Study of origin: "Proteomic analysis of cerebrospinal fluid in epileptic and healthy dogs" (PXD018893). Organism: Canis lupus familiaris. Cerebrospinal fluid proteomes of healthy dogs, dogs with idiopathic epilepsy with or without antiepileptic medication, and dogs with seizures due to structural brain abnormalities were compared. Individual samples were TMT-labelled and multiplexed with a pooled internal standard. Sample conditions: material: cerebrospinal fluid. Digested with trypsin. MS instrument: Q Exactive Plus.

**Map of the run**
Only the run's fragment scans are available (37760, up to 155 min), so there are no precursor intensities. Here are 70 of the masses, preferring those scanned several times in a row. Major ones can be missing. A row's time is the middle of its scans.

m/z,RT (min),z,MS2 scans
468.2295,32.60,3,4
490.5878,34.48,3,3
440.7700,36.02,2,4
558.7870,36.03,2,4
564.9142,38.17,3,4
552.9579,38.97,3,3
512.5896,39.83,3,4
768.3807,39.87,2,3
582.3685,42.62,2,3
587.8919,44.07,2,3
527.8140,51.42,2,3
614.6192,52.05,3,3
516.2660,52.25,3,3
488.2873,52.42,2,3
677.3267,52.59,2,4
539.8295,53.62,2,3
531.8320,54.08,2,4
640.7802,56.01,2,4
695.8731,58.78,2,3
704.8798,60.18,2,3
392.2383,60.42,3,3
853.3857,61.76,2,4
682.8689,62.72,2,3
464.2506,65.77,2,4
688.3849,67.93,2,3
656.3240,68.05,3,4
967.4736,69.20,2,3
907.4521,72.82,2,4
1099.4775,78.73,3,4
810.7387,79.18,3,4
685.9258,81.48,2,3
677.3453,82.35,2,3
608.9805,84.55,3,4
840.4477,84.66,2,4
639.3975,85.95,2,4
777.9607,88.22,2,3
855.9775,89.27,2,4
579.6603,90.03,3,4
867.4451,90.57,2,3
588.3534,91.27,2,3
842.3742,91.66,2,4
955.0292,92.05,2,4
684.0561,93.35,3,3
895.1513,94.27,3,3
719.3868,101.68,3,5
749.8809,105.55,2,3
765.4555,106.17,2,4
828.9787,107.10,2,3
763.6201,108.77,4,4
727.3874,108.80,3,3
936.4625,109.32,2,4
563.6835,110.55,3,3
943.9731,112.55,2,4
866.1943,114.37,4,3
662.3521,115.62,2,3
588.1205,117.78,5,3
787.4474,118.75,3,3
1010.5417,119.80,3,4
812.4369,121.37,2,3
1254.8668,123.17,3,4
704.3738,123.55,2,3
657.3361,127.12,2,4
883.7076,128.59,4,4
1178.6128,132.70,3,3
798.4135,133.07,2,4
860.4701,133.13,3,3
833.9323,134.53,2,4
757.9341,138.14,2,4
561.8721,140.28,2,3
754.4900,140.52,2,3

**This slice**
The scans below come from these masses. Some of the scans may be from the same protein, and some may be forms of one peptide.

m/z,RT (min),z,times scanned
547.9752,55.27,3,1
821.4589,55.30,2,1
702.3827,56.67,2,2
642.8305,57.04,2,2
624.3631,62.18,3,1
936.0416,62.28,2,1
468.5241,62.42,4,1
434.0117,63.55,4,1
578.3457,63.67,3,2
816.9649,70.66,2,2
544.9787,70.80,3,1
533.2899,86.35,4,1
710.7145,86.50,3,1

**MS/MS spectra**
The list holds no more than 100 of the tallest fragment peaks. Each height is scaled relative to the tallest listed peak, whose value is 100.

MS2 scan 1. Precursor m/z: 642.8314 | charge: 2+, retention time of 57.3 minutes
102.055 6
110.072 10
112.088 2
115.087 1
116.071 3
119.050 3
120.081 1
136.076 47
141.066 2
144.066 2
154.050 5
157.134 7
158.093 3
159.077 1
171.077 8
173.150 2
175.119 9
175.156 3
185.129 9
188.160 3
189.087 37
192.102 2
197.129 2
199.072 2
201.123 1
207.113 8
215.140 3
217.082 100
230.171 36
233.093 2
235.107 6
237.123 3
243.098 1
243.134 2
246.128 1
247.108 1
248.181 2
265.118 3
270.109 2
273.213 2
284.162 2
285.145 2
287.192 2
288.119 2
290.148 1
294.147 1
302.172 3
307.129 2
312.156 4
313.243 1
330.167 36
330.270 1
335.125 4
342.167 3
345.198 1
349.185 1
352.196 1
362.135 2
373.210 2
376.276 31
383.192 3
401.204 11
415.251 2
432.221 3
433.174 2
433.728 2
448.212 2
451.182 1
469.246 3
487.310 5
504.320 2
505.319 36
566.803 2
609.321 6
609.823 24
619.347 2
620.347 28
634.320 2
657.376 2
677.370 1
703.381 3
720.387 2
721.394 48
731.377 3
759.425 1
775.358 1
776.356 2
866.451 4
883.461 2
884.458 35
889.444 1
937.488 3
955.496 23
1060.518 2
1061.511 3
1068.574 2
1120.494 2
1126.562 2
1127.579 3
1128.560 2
Matches:
* SEIAYTDEK(tmt) | firm
Peak identities: 102.055 = imm E; 136.076 = imm Y; 157.134 = int(IA-CO); 185.129 = int(IA); 189.087 = a2; 199.072 = b2-H2O; 207.113 = int(AY-CO); 215.140 = int(EI-CO); 217.082 = b2; 230.171 = intact tag; 235.107 = int(AY); 237.123 = int(YT-CO); 243.134 = int(EI); 247.108 = int(YT-H2O); 265.118 = int(YT); 302.172 = a3; 312.156 = b3-H2O; 330.167 = b3; 352.196 = y4-H2O++; 373.210 = a4; 376.276 = y1; 383.192 = b4-H2O; 401.204 = b4; 433.728 = y5-H2O++; 451.182 = int(AYTD); 469.246 = y6-H2O++; 487.310 = y2-H2O; 505.319 = y2; 620.347 = y3; 634.320 = precursor-NH3++; 703.381 = y4-H2O; 721.394 = y4; 866.451 = y5-H2O; 884.458 = y5; 937.488 = y6-H2O; 955.496 = y6; 1068.574 = y7

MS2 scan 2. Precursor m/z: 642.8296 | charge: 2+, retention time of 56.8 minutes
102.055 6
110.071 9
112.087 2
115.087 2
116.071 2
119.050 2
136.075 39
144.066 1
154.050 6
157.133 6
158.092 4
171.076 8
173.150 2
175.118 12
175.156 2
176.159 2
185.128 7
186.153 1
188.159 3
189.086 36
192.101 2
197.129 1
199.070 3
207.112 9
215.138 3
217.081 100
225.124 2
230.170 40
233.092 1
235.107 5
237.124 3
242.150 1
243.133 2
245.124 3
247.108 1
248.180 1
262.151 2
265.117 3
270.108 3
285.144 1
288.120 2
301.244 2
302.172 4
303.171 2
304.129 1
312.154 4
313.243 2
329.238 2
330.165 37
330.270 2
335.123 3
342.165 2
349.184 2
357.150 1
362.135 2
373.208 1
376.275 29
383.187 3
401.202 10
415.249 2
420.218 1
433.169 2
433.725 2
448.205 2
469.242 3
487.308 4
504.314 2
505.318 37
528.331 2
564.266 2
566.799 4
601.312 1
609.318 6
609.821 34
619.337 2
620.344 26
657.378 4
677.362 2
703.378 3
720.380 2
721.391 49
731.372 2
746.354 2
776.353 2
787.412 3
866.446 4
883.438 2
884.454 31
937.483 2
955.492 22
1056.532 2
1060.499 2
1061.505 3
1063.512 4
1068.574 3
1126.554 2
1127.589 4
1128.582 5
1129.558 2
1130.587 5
Same precursor as scan 1. Recurring here: that scan's b4, y1, y2, y3, y4, y5, y6 and y7.
Matches:
* SEIAYTDEK(tmt) | firm
Peak identities: 102.055 = imm E; 136.075 = imm Y; 157.133 = int(IA-CO); 185.128 = int(IA); 189.086 = a2; 199.070 = b2-H2O; 207.112 = int(AY-CO); 215.138 = int(EI-CO); 217.081 = b2; 225.124 = int(EI-H2O); 230.170 = intact tag; 235.107 = int(AY); 237.124 = int(YT-CO); 243.133 = int(EI); 247.108 = int(YT-H2O); 265.117 = int(YT); 302.172 = a3; 312.154 = b3-H2O; 330.165 = b3; 373.208 = a4; 376.275 = y1; 383.187 = b4-H2O; 401.202 = b4; 433.725 = y5-H2O++; 469.242 = y6-H2O++; 487.308 = y2-H2O; 505.318 = y2; 564.266 = b5; 620.344 = y3; 703.378 = y4-H2O; 721.391 = y4; 866.446 = y5-H2O; 884.454 = y5; 937.483 = y6-H2O; 955.492 = y6; 1068.574 = y7

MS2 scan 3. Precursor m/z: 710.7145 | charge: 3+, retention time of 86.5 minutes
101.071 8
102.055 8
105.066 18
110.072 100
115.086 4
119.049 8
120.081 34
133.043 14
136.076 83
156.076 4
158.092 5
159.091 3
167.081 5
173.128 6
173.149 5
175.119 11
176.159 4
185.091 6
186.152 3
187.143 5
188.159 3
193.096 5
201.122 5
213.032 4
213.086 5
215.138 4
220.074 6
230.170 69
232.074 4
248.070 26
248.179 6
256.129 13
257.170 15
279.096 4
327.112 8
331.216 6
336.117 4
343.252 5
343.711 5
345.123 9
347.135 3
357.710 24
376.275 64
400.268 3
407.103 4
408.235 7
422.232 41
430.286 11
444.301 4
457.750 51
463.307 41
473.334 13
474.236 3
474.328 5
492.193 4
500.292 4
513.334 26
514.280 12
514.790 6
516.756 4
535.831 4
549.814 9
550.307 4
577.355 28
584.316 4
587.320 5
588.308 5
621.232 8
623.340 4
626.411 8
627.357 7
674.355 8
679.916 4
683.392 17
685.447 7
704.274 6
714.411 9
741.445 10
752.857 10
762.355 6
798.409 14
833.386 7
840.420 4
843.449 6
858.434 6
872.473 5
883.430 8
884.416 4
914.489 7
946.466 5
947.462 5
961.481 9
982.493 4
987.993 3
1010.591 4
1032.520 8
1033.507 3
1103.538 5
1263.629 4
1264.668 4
Matches:
* (tmt)-TVFHEALAC(cam)MDLHK(tmt) | firm
Peak identities: 102.055 = imm E; 110.072 = imm H; 120.081 = imm F; 133.043 = imm C(cam); 230.170 = intact tag; 232.074 = int(AC(cam)); 257.170 = y2++; 331.216 = b1; 357.710 = b4++; 376.275 = y1; 407.103 = int(C(cam)MD); 422.232 = b5++; 430.286 = b2; 457.750 = b6++; 513.334 = y2; 516.756 = y6++; 549.814 = b8++; 577.355 = b3; 626.411 = y3; 714.411 = b4; 741.445 = y4; 752.857 = b11++; 843.449 = b5; 872.473 = y5; 914.489 = b6; 1032.520 = y6; 1103.538 = y7

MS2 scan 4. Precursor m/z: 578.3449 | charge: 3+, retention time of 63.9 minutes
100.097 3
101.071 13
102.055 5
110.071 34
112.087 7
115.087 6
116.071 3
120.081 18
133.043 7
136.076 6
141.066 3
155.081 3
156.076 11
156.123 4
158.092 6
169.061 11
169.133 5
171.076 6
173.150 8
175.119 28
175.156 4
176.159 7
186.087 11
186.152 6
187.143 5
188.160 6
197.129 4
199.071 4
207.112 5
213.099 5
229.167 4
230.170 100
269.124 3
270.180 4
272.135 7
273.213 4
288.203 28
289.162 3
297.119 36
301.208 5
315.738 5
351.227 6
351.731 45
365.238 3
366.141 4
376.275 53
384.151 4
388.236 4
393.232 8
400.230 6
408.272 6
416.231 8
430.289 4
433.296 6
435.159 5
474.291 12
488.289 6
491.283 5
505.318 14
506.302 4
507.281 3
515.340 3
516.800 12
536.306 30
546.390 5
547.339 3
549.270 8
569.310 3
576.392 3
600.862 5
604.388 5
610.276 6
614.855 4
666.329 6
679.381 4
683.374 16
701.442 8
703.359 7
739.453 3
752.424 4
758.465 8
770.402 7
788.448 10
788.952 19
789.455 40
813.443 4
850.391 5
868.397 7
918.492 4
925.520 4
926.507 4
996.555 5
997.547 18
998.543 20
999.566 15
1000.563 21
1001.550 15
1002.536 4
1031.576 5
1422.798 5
Matches:
* (tmt)-K(tmt)DLC(cam)GPVEK(tmt) | firm
Peak identities: 102.055 = imm E; 133.043 = imm C(cam); 230.170 = intact tag; 351.227 = y4++; 351.731 = b2++; 376.275 = y1; 408.272 = b3++; 488.289 = b4++; 505.318 = y2; 507.281 = y7-H2O++; 516.800 = b5++; 604.388 = y3; 614.855 = b7++; 679.381 = b8++; 701.442 = y4; 758.465 = y5; 918.492 = y6; 1031.576 = y7

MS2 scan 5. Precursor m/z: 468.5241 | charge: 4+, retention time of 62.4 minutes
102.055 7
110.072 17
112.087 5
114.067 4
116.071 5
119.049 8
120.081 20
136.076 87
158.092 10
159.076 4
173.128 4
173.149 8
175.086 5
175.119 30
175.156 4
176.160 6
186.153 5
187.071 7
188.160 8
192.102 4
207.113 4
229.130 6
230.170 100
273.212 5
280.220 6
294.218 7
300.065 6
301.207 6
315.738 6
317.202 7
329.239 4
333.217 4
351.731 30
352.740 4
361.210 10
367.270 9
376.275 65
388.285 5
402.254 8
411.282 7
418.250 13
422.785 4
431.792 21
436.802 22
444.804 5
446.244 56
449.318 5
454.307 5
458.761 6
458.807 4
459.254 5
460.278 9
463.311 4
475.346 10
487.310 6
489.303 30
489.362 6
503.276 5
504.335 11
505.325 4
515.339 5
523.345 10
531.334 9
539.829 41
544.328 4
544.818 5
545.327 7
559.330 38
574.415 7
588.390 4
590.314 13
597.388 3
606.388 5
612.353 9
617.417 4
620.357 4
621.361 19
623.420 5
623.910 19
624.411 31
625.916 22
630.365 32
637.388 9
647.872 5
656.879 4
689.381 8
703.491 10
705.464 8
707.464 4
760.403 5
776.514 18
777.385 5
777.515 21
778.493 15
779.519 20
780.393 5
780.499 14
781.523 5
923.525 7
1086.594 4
Matches:
* (tmt)-SEIAYTDEK(tmt)K(tmt) | firm
Peak identities: 102.055 = imm E; 136.076 = imm Y; 230.170 = intact tag; 317.202 = b1; 367.270 = y2++; 376.275 = y1; 418.250 = a2; 422.785 = y3-H2O++; 431.792 = y3++; 446.244 = b2; 489.303 = y4++; 531.334 = a3; 539.829 = y5++; 559.330 = b3; 612.353 = b4-H2O; 621.361 = y6++; 630.365 = b4; 647.872 = y7-H2O++; 656.879 = y7++

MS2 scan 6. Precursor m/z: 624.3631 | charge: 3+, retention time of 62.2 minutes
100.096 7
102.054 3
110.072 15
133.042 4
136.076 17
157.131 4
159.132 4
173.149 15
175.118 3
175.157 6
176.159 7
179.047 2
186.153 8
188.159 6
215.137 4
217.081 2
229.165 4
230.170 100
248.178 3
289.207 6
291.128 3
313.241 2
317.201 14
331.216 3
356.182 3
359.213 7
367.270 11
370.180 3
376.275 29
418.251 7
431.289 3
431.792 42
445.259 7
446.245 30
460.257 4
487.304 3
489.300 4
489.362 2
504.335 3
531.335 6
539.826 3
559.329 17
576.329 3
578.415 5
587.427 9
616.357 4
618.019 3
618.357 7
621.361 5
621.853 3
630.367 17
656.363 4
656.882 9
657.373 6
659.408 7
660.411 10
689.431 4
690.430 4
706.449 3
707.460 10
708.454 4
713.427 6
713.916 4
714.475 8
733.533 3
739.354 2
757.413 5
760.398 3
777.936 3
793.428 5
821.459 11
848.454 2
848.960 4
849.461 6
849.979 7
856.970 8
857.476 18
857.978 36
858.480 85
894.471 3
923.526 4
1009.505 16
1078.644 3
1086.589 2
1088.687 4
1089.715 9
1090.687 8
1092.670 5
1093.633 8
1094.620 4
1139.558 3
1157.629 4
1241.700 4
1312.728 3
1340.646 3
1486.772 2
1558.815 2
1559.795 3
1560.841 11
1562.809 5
The same neutral mass as scan 5, in a different charge state and at about the same time. The peaks in common include that scan's b4, y1, y2++, y3++, y4++, y5++, y6++ and y7++.
Matches:
* (tmt)-SEIAYTDEK(tmt)K(tmt) | firm
Peak identities: 102.054 = imm E; 136.076 = imm Y; 230.170 = intact tag; 289.207 = a1; 317.201 = b1; 367.270 = y2++; 376.275 = y1; 418.251 = a2; 431.792 = y3++; 446.245 = b2; 489.300 = y4++; 531.335 = a3; 539.826 = y5++; 559.329 = b3; 618.357 = precursor-H2O+++; 621.361 = y6++; 630.367 = b4; 656.882 = y7++; 713.427 = y8++; 733.533 = y2; 777.936 = y9++; 793.428 = b5; 894.471 = b6; 1009.505 = b7; 1078.644 = y5; 1241.700 = y6

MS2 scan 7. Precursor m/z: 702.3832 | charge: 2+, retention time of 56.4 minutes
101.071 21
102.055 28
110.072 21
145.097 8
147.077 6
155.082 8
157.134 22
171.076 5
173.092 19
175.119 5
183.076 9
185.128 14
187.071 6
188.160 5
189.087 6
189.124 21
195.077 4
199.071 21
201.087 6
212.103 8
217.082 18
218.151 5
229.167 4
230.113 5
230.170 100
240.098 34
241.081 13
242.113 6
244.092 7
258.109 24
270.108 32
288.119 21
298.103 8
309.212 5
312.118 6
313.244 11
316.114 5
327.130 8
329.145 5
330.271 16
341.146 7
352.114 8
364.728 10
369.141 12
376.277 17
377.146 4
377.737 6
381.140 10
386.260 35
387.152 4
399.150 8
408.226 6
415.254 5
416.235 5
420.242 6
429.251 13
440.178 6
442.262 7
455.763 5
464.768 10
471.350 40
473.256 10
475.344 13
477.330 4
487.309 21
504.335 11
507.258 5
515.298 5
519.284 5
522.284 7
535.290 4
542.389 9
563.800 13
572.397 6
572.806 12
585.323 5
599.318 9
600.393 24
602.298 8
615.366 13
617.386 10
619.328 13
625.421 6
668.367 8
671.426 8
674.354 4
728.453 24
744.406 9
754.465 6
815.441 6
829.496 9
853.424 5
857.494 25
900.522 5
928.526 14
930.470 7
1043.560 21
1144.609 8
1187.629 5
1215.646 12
Matches:
* LK(tmt)EQEADTALG | firm
Peak identities: 101.071 = imm Q; 102.055 = imm E; 189.124 = y2; 230.170 = intact tag; 270.108 = int(ADT-H2O); 288.119 = int(ADT); 298.103 = int(EAD-H2O); 316.114 = int(EAD); 329.145 = int(QEA); 369.141 = int(EQE-H2O); 387.152 = int(EQE); 420.242 = b5-H2O++; 429.251 = b5++; 455.763 = b6-H2O++; 464.768 = b6++; 471.350 = b2; 522.284 = b7++; 563.800 = b8-H2O++; 572.397 = a3; 572.806 = b8++; 599.318 = b9-H2O++; 600.393 = b3; 615.366 = int(K(tmt)EQ); 728.453 = b4; 744.406 = int(K(tmt)EQE); 829.496 = a5; 857.494 = b5; 928.526 = b6; 1043.560 = b7; 1144.609 = b8; 1215.646 = b9

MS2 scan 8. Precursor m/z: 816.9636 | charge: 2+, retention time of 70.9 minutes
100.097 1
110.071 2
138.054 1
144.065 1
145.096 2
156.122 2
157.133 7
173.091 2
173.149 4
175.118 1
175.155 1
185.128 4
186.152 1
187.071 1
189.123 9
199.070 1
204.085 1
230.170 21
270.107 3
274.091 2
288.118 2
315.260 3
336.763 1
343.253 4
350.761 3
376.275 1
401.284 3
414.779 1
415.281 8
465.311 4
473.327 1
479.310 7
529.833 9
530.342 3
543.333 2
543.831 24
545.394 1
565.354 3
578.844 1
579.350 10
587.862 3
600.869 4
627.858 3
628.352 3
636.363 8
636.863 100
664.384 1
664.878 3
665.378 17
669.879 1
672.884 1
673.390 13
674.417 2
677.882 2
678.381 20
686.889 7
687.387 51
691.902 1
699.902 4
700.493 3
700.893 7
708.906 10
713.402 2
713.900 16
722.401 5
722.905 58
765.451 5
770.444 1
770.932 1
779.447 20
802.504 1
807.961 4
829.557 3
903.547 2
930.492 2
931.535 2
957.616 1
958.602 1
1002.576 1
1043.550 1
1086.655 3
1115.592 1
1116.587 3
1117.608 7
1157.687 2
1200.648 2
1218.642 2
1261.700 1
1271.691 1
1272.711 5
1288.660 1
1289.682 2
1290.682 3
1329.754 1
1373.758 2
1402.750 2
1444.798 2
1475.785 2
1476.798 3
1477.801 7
Relative to scan 7, this peptide measures about 229.16 Da heavier. Recurring here: that scan's y2. Shifted by that mass, divided by the ion's charge: that scan's b3 to 829.557, b4 to 957.616, b5 to 1086.655, b5++ to 543.831, b6 to 1157.687.
Matches:
* (tmt)-LK(tmt)EQEADTALG | firm
Peak identities: 145.096 = int(TA-CO); 157.133 = int(AL-CO); 173.091 = int(TA); 185.128 = int(AL); 187.071 = int(AD); 189.123 = y2; 230.170 = intact tag; 270.107 = int(ADT-H2O); 288.118 = int(ADT); 315.260 = a1; 343.253 = b1; 543.831 = b5++; 579.350 = b6++; 627.858 = b7-H2O++; 628.352 = b7-NH3++; 636.863 = b7++; 678.381 = b8-H2O++; 687.387 = b8++; 713.900 = b9-H2O++; 722.905 = b9++; 770.444 = b10-H2O++; 770.932 = b10-NH3++; 779.447 = b10++; 807.961 = precursor-H2O++; 829.557 = b3; 957.616 = b4; 1086.655 = b5; 1157.687 = b6; 1272.711 = b7; 1290.682 = y10; 1373.758 = b8; 1444.798 = b9

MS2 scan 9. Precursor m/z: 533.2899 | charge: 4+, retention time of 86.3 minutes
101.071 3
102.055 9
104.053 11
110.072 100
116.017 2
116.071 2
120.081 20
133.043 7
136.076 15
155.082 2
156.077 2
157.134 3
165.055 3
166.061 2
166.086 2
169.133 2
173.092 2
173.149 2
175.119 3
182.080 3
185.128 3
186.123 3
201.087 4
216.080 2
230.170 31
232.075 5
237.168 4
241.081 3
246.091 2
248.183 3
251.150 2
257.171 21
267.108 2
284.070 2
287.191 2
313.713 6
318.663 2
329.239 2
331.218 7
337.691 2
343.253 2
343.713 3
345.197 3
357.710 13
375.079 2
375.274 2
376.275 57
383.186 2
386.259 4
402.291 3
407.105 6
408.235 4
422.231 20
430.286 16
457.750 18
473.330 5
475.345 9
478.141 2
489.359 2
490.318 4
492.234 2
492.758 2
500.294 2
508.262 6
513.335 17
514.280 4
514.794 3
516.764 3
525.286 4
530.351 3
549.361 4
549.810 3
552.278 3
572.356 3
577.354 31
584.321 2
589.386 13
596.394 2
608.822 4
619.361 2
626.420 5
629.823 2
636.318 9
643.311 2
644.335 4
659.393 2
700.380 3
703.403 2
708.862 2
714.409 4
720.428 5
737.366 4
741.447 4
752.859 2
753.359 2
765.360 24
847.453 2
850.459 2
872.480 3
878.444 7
The same neutral mass as scan 3, in a different charge state and at about the same time. Shared peaks include scan 3's b11++, y1, y2, y2++, y3, y4, y5 and y6++.
Matches:
* (tmt)-TVFHEALAC(cam)MDLHK(tmt) | good
Peak identities: 102.055 = imm E; 104.053 = imm M; 110.072 = imm H; 120.081 = imm F; 133.043 = imm C(cam); 157.134 = int(AL-CO); 173.092 = int(EA-CO); 185.128 = int(AL); 201.087 = int(EA); 230.170 = intact tag; 232.075 = int(AC(cam)); 251.150 = int(LH); 257.171 = y2++; 267.108 = int(HE); 313.713 = y3++; 331.218 = b1; 357.710 = b4++; 376.275 = y1; 402.291 = a2; 407.105 = int(C(cam)MD); 422.231 = b5++; 430.286 = b2; 457.750 = b6++; 478.141 = int(AC(cam)MD); 513.335 = y2; 516.764 = y6++; 549.361 = a3; 549.810 = b8++; 552.278 = y7++; 577.354 = b3; 608.822 = y8++; 626.420 = y3; 629.823 = b9++; 644.335 = y9++; 708.862 = y10++; 714.409 = b4; 741.447 = y4; 752.859 = b11++; 753.359 = b11++ 13C; 872.480 = y5

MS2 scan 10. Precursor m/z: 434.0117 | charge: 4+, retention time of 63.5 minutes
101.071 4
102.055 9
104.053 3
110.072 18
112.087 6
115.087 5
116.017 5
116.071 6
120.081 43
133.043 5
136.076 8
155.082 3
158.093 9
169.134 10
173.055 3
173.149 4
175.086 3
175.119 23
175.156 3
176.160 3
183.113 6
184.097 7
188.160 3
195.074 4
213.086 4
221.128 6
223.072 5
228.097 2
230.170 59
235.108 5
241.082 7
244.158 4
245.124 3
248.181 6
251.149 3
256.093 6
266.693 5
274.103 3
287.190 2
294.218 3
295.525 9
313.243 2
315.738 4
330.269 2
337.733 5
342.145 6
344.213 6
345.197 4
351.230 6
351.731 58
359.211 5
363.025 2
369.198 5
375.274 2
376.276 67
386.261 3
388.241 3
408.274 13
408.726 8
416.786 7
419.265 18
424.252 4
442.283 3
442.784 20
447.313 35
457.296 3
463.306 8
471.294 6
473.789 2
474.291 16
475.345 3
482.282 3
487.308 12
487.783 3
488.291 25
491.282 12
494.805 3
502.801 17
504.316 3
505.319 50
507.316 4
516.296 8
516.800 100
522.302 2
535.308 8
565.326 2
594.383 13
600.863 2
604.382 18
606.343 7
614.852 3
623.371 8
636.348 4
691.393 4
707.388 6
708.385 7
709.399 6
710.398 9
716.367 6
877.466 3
Same neutral mass as scan 4, at another charge and at about the same time. Shared peaks include that scan's b2++, b3++, b4++, b5++, y1, y2 and y3.
Matches:
* (tmt)-K(tmt)DLC(cam)GPVEK(tmt) | firm
Peak identities: 102.055 = imm E; 133.043 = imm C(cam); 230.170 = intact tag; 244.158 = y2-H2O++; 294.218 = b1++; 351.731 = b2++; 376.276 = y1; 408.274 = b3++; 487.308 = y2-H2O; 488.291 = b4++; 505.319 = y2; 516.296 = y7++; 516.800 = b5++; 565.326 = b6++; 604.382 = y3; 606.343 = b7-NH3++

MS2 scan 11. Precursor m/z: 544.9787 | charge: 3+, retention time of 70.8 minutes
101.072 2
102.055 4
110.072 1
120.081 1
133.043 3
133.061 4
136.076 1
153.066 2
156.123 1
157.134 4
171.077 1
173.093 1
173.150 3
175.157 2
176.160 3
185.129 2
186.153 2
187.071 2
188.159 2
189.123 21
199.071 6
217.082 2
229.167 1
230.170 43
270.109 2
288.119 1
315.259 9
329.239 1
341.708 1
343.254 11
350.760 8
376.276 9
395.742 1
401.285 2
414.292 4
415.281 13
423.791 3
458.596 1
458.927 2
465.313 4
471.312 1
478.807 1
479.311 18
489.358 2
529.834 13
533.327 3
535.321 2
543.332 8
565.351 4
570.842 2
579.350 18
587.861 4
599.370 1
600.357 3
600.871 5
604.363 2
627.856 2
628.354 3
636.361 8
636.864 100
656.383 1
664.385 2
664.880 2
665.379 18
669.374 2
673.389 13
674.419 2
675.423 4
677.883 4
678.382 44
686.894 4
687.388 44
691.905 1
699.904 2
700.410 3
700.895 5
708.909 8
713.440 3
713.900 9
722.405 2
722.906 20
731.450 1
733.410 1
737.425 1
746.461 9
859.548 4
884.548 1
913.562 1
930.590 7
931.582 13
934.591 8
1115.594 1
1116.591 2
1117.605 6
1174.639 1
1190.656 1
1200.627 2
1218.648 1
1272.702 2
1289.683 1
The same neutral mass as scan 8, at another charge and at about the same time. Shared peaks include scan 8's b1, b6++, b7++, b8++, b9++ and y2.
Matches:
* (tmt)-LK(tmt)EQEADTALG | firm
Peak identities: 101.072 = imm Q; 102.055 = imm E; 157.134 = int(AL-CO); 173.093 = int(TA); 185.129 = int(AL); 187.071 = int(AD); 189.123 = y2; 199.071 = int(DT-H2O); 217.082 = int(DT); 230.170 = intact tag; 270.109 = int(ADT-H2O); 288.119 = int(ADT); 315.259 = a1; 343.254 = b1; 350.760 = b2++; 415.281 = b3++; 479.311 = b4++; 535.321 = b5-NH3++; 570.842 = b6-NH3++; 579.350 = b6++; 627.856 = b7-H2O++; 628.354 = b7-NH3++; 636.864 = b7++; 678.382 = b8-H2O++; 687.388 = b8++; 713.900 = b9-H2O++; 722.906 = b9++

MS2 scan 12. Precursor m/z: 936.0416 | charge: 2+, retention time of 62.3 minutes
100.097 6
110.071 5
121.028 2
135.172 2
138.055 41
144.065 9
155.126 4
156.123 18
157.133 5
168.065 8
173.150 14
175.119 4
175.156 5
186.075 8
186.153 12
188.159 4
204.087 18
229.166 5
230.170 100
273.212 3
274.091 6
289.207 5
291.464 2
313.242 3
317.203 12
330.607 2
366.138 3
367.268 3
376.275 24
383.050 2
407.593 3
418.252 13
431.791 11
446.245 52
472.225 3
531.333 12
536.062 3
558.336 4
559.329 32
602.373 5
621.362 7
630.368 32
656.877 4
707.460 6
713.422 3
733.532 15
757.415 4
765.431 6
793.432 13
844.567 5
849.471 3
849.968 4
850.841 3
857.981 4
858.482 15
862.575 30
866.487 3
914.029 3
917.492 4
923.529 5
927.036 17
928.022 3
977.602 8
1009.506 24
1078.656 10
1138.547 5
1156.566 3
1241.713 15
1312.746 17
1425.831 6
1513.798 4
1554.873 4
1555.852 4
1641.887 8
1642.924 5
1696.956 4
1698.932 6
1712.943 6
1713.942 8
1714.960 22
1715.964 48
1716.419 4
The same neutral mass as scan 6, in a different charge state and at about the same time. The peaks in common include that scan's b7, y1, y2, y5, y6, y6++, y7++ and y8++.
Matches:
* (tmt)-SEIAYTDEK(tmt)K(tmt) | firm
Peak identities: 230.170 = intact tag; 289.207 = a1; 317.203 = b1; 376.275 = y1; 418.252 = a2; 446.245 = b2; 531.333 = a3; 559.329 = b3; 602.373 = a4; 621.362 = y6++; 630.368 = b4; 656.877 = y7++; 713.422 = y8++; 733.532 = y2; 765.431 = a5; 793.432 = b5; 844.567 = y3-H2O; 862.575 = y3; 927.036 = precursor-H2O++; 977.602 = y4; 1009.506 = b7; 1078.656 = y5; 1138.547 = b8; 1241.713 = y6; 1312.746 = y7; 1425.831 = y8; 1554.873 = y9

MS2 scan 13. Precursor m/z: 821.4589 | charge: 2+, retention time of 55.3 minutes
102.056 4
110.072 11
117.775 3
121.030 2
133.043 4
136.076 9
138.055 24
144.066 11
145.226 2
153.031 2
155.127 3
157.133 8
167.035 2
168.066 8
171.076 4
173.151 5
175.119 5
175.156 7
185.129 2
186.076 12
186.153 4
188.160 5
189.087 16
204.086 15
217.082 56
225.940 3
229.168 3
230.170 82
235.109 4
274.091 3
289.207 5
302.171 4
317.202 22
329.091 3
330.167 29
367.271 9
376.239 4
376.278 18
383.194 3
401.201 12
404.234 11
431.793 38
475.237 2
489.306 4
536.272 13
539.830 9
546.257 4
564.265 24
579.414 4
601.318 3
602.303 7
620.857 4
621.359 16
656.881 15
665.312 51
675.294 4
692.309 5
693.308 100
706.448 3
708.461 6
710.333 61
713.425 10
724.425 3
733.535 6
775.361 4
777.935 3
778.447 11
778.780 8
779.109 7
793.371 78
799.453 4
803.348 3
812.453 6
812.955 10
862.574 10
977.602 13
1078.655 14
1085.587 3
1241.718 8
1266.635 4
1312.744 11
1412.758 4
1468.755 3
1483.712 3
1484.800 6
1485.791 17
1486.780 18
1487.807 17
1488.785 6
Compared with scan 5, the neutral mass is about 229.16 Da lighter. Recurring here: that scan's y1, y5++, y6++ and y7++. Moved by the same mass: scan 5's b2 to 217.082, b3 to 330.167, b4 to 401.201.
Matches:
* SEIAYTDEK(tmt)K(tmt) | firm
Peak identities: 102.056 = imm E; 136.076 = imm Y; 189.087 = a2; 217.082 = b2; 230.170 = intact tag; 302.171 = a3; 330.167 = b3; 376.278 = y1; 383.194 = b4-H2O; 401.201 = b4; 536.272 = a5; 539.830 = y5++; 546.257 = b5-H2O; 564.265 = b5; 621.359 = y6++; 656.881 = y7++; 665.312 = b6; 713.425 = y8++; 733.535 = y2; 777.935 = y9++; 812.453 = precursor-H2O++; 812.955 = precursor-NH3++; 862.574 = y3; 977.602 = y4; 1078.655 = y5; 1241.718 = y6; 1266.635 = b9; 1312.744 = y7

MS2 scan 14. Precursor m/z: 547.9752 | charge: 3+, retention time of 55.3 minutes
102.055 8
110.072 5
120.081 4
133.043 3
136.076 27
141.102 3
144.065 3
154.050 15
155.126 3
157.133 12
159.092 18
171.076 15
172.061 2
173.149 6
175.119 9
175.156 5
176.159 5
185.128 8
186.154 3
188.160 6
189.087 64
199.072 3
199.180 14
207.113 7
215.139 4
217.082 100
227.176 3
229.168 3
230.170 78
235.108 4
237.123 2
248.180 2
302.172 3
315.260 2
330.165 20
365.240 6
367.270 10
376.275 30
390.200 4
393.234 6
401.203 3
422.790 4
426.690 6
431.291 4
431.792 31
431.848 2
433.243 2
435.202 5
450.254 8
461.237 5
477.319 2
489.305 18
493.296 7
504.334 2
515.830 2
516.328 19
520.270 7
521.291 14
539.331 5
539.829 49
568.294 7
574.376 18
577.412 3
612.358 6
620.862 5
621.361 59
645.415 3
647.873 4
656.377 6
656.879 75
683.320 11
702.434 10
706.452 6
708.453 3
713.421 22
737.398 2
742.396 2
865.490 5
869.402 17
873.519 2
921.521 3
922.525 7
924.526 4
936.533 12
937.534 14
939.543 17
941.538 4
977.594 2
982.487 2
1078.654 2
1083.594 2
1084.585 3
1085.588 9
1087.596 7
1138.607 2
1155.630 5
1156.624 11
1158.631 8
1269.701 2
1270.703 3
Same neutral mass as scan 13, at another charge and at about the same time. The peaks in common include scan 13's b4, y1, y4, y5, y5++, y6++, y7++ and y8++.
Matches:
* SEIAYTDEK(tmt)K(tmt) | firm
Peak identities: 102.055 = imm E; 136.076 = imm Y; 157.133 = int(IA-CO); 185.128 = int(IA); 189.087 = a2; 199.072 = b2-H2O; 207.113 = int(AY-CO); 217.082 = b2; 230.170 = intact tag; 235.108 = int(AY); 302.172 = a3; 330.165 = b3; 367.270 = y2++; 376.275 = y1; 401.203 = b4; 422.790 = y3-H2O++; 431.792 = y3++; 489.305 = y4++; 539.829 = y5++; 612.358 = y6-H2O++; 621.361 = y6++; 647.873 = y7-H2O++; 656.879 = y7++; 713.421 = y8++; 977.594 = y4; 1078.654 = y5

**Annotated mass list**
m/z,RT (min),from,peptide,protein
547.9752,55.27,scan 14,SEIAYTDEK(tmt)K(tmt),Lipocalin/cytosolic fatty-acid binding domain-containing protein (A0A8C0NNL4)
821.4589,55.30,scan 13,SEIAYTDEK(tmt)K(tmt),Lipocalin/cytosolic fatty-acid binding domain-containing protein (A0A8C0NNL4)
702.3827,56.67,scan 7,LK(tmt)EQEADTALG,Lipocalin/cytosolic fatty-acid binding domain-containing protein (A0A8C0NNL4)
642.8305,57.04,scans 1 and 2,SEIAYTDEK(tmt),Lipocalin/cytosolic fatty-acid binding domain-containing protein (A0A8C0NNL4)
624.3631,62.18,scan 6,(tmt)-SEIAYTDEK(tmt)K(tmt),Lipocalin/cytosolic fatty-acid binding domain-containing protein (A0A8C0NNL4)
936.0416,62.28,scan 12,(tmt)-SEIAYTDEK(tmt)K(tmt),Lipocalin/cytosolic fatty-acid binding domain-containing protein (A0A8C0NNL4)
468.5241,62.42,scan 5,(tmt)-SEIAYTDEK(tmt)K(tmt),Lipocalin/cytosolic fatty-acid binding domain-containing protein (A0A8C0NNL4)
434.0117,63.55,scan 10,(tmt)-K(tmt)DLC(cam)GPVEK(tmt),Lipocalin/cytosolic fatty-acid binding domain-containing protein (A0A8C0NNL4)
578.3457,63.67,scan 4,(tmt)-K(tmt)DLC(cam)GPVEK(tmt),Lipocalin/cytosolic fatty-acid binding domain-containing protein (A0A8C0NNL4)
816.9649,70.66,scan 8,(tmt)-LK(tmt)EQEADTALG,Lipocalin/cytosolic fatty-acid binding domain-containing protein (A0A8C0NNL4)
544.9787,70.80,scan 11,(tmt)-LK(tmt)EQEADTALG,Lipocalin/cytosolic fatty-acid binding domain-containing protein (A0A8C0NNL4)
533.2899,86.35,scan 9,(tmt)-TVFHEALAC(cam)MDLHK(tmt),Lipocalin/cytosolic fatty-acid binding domain-containing protein (A0A8C0NNL4)
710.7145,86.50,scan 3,(tmt)-TVFHEALAC(cam)MDLHK(tmt),Lipocalin/cytosolic fatty-acid binding domain-containing protein (A0A8C0NNL4)

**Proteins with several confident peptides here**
- Scans 1, 2, 3, 4, 5, 6, 7, 8, 9, 10, 11, 12, 13 and 14: 5 peptides of Lipocalin/cytosolic fatty-acid binding domain-containing protein (A0A8C0NNL4). These scans cover residues 271-302 and 309-319 of its 319 residues.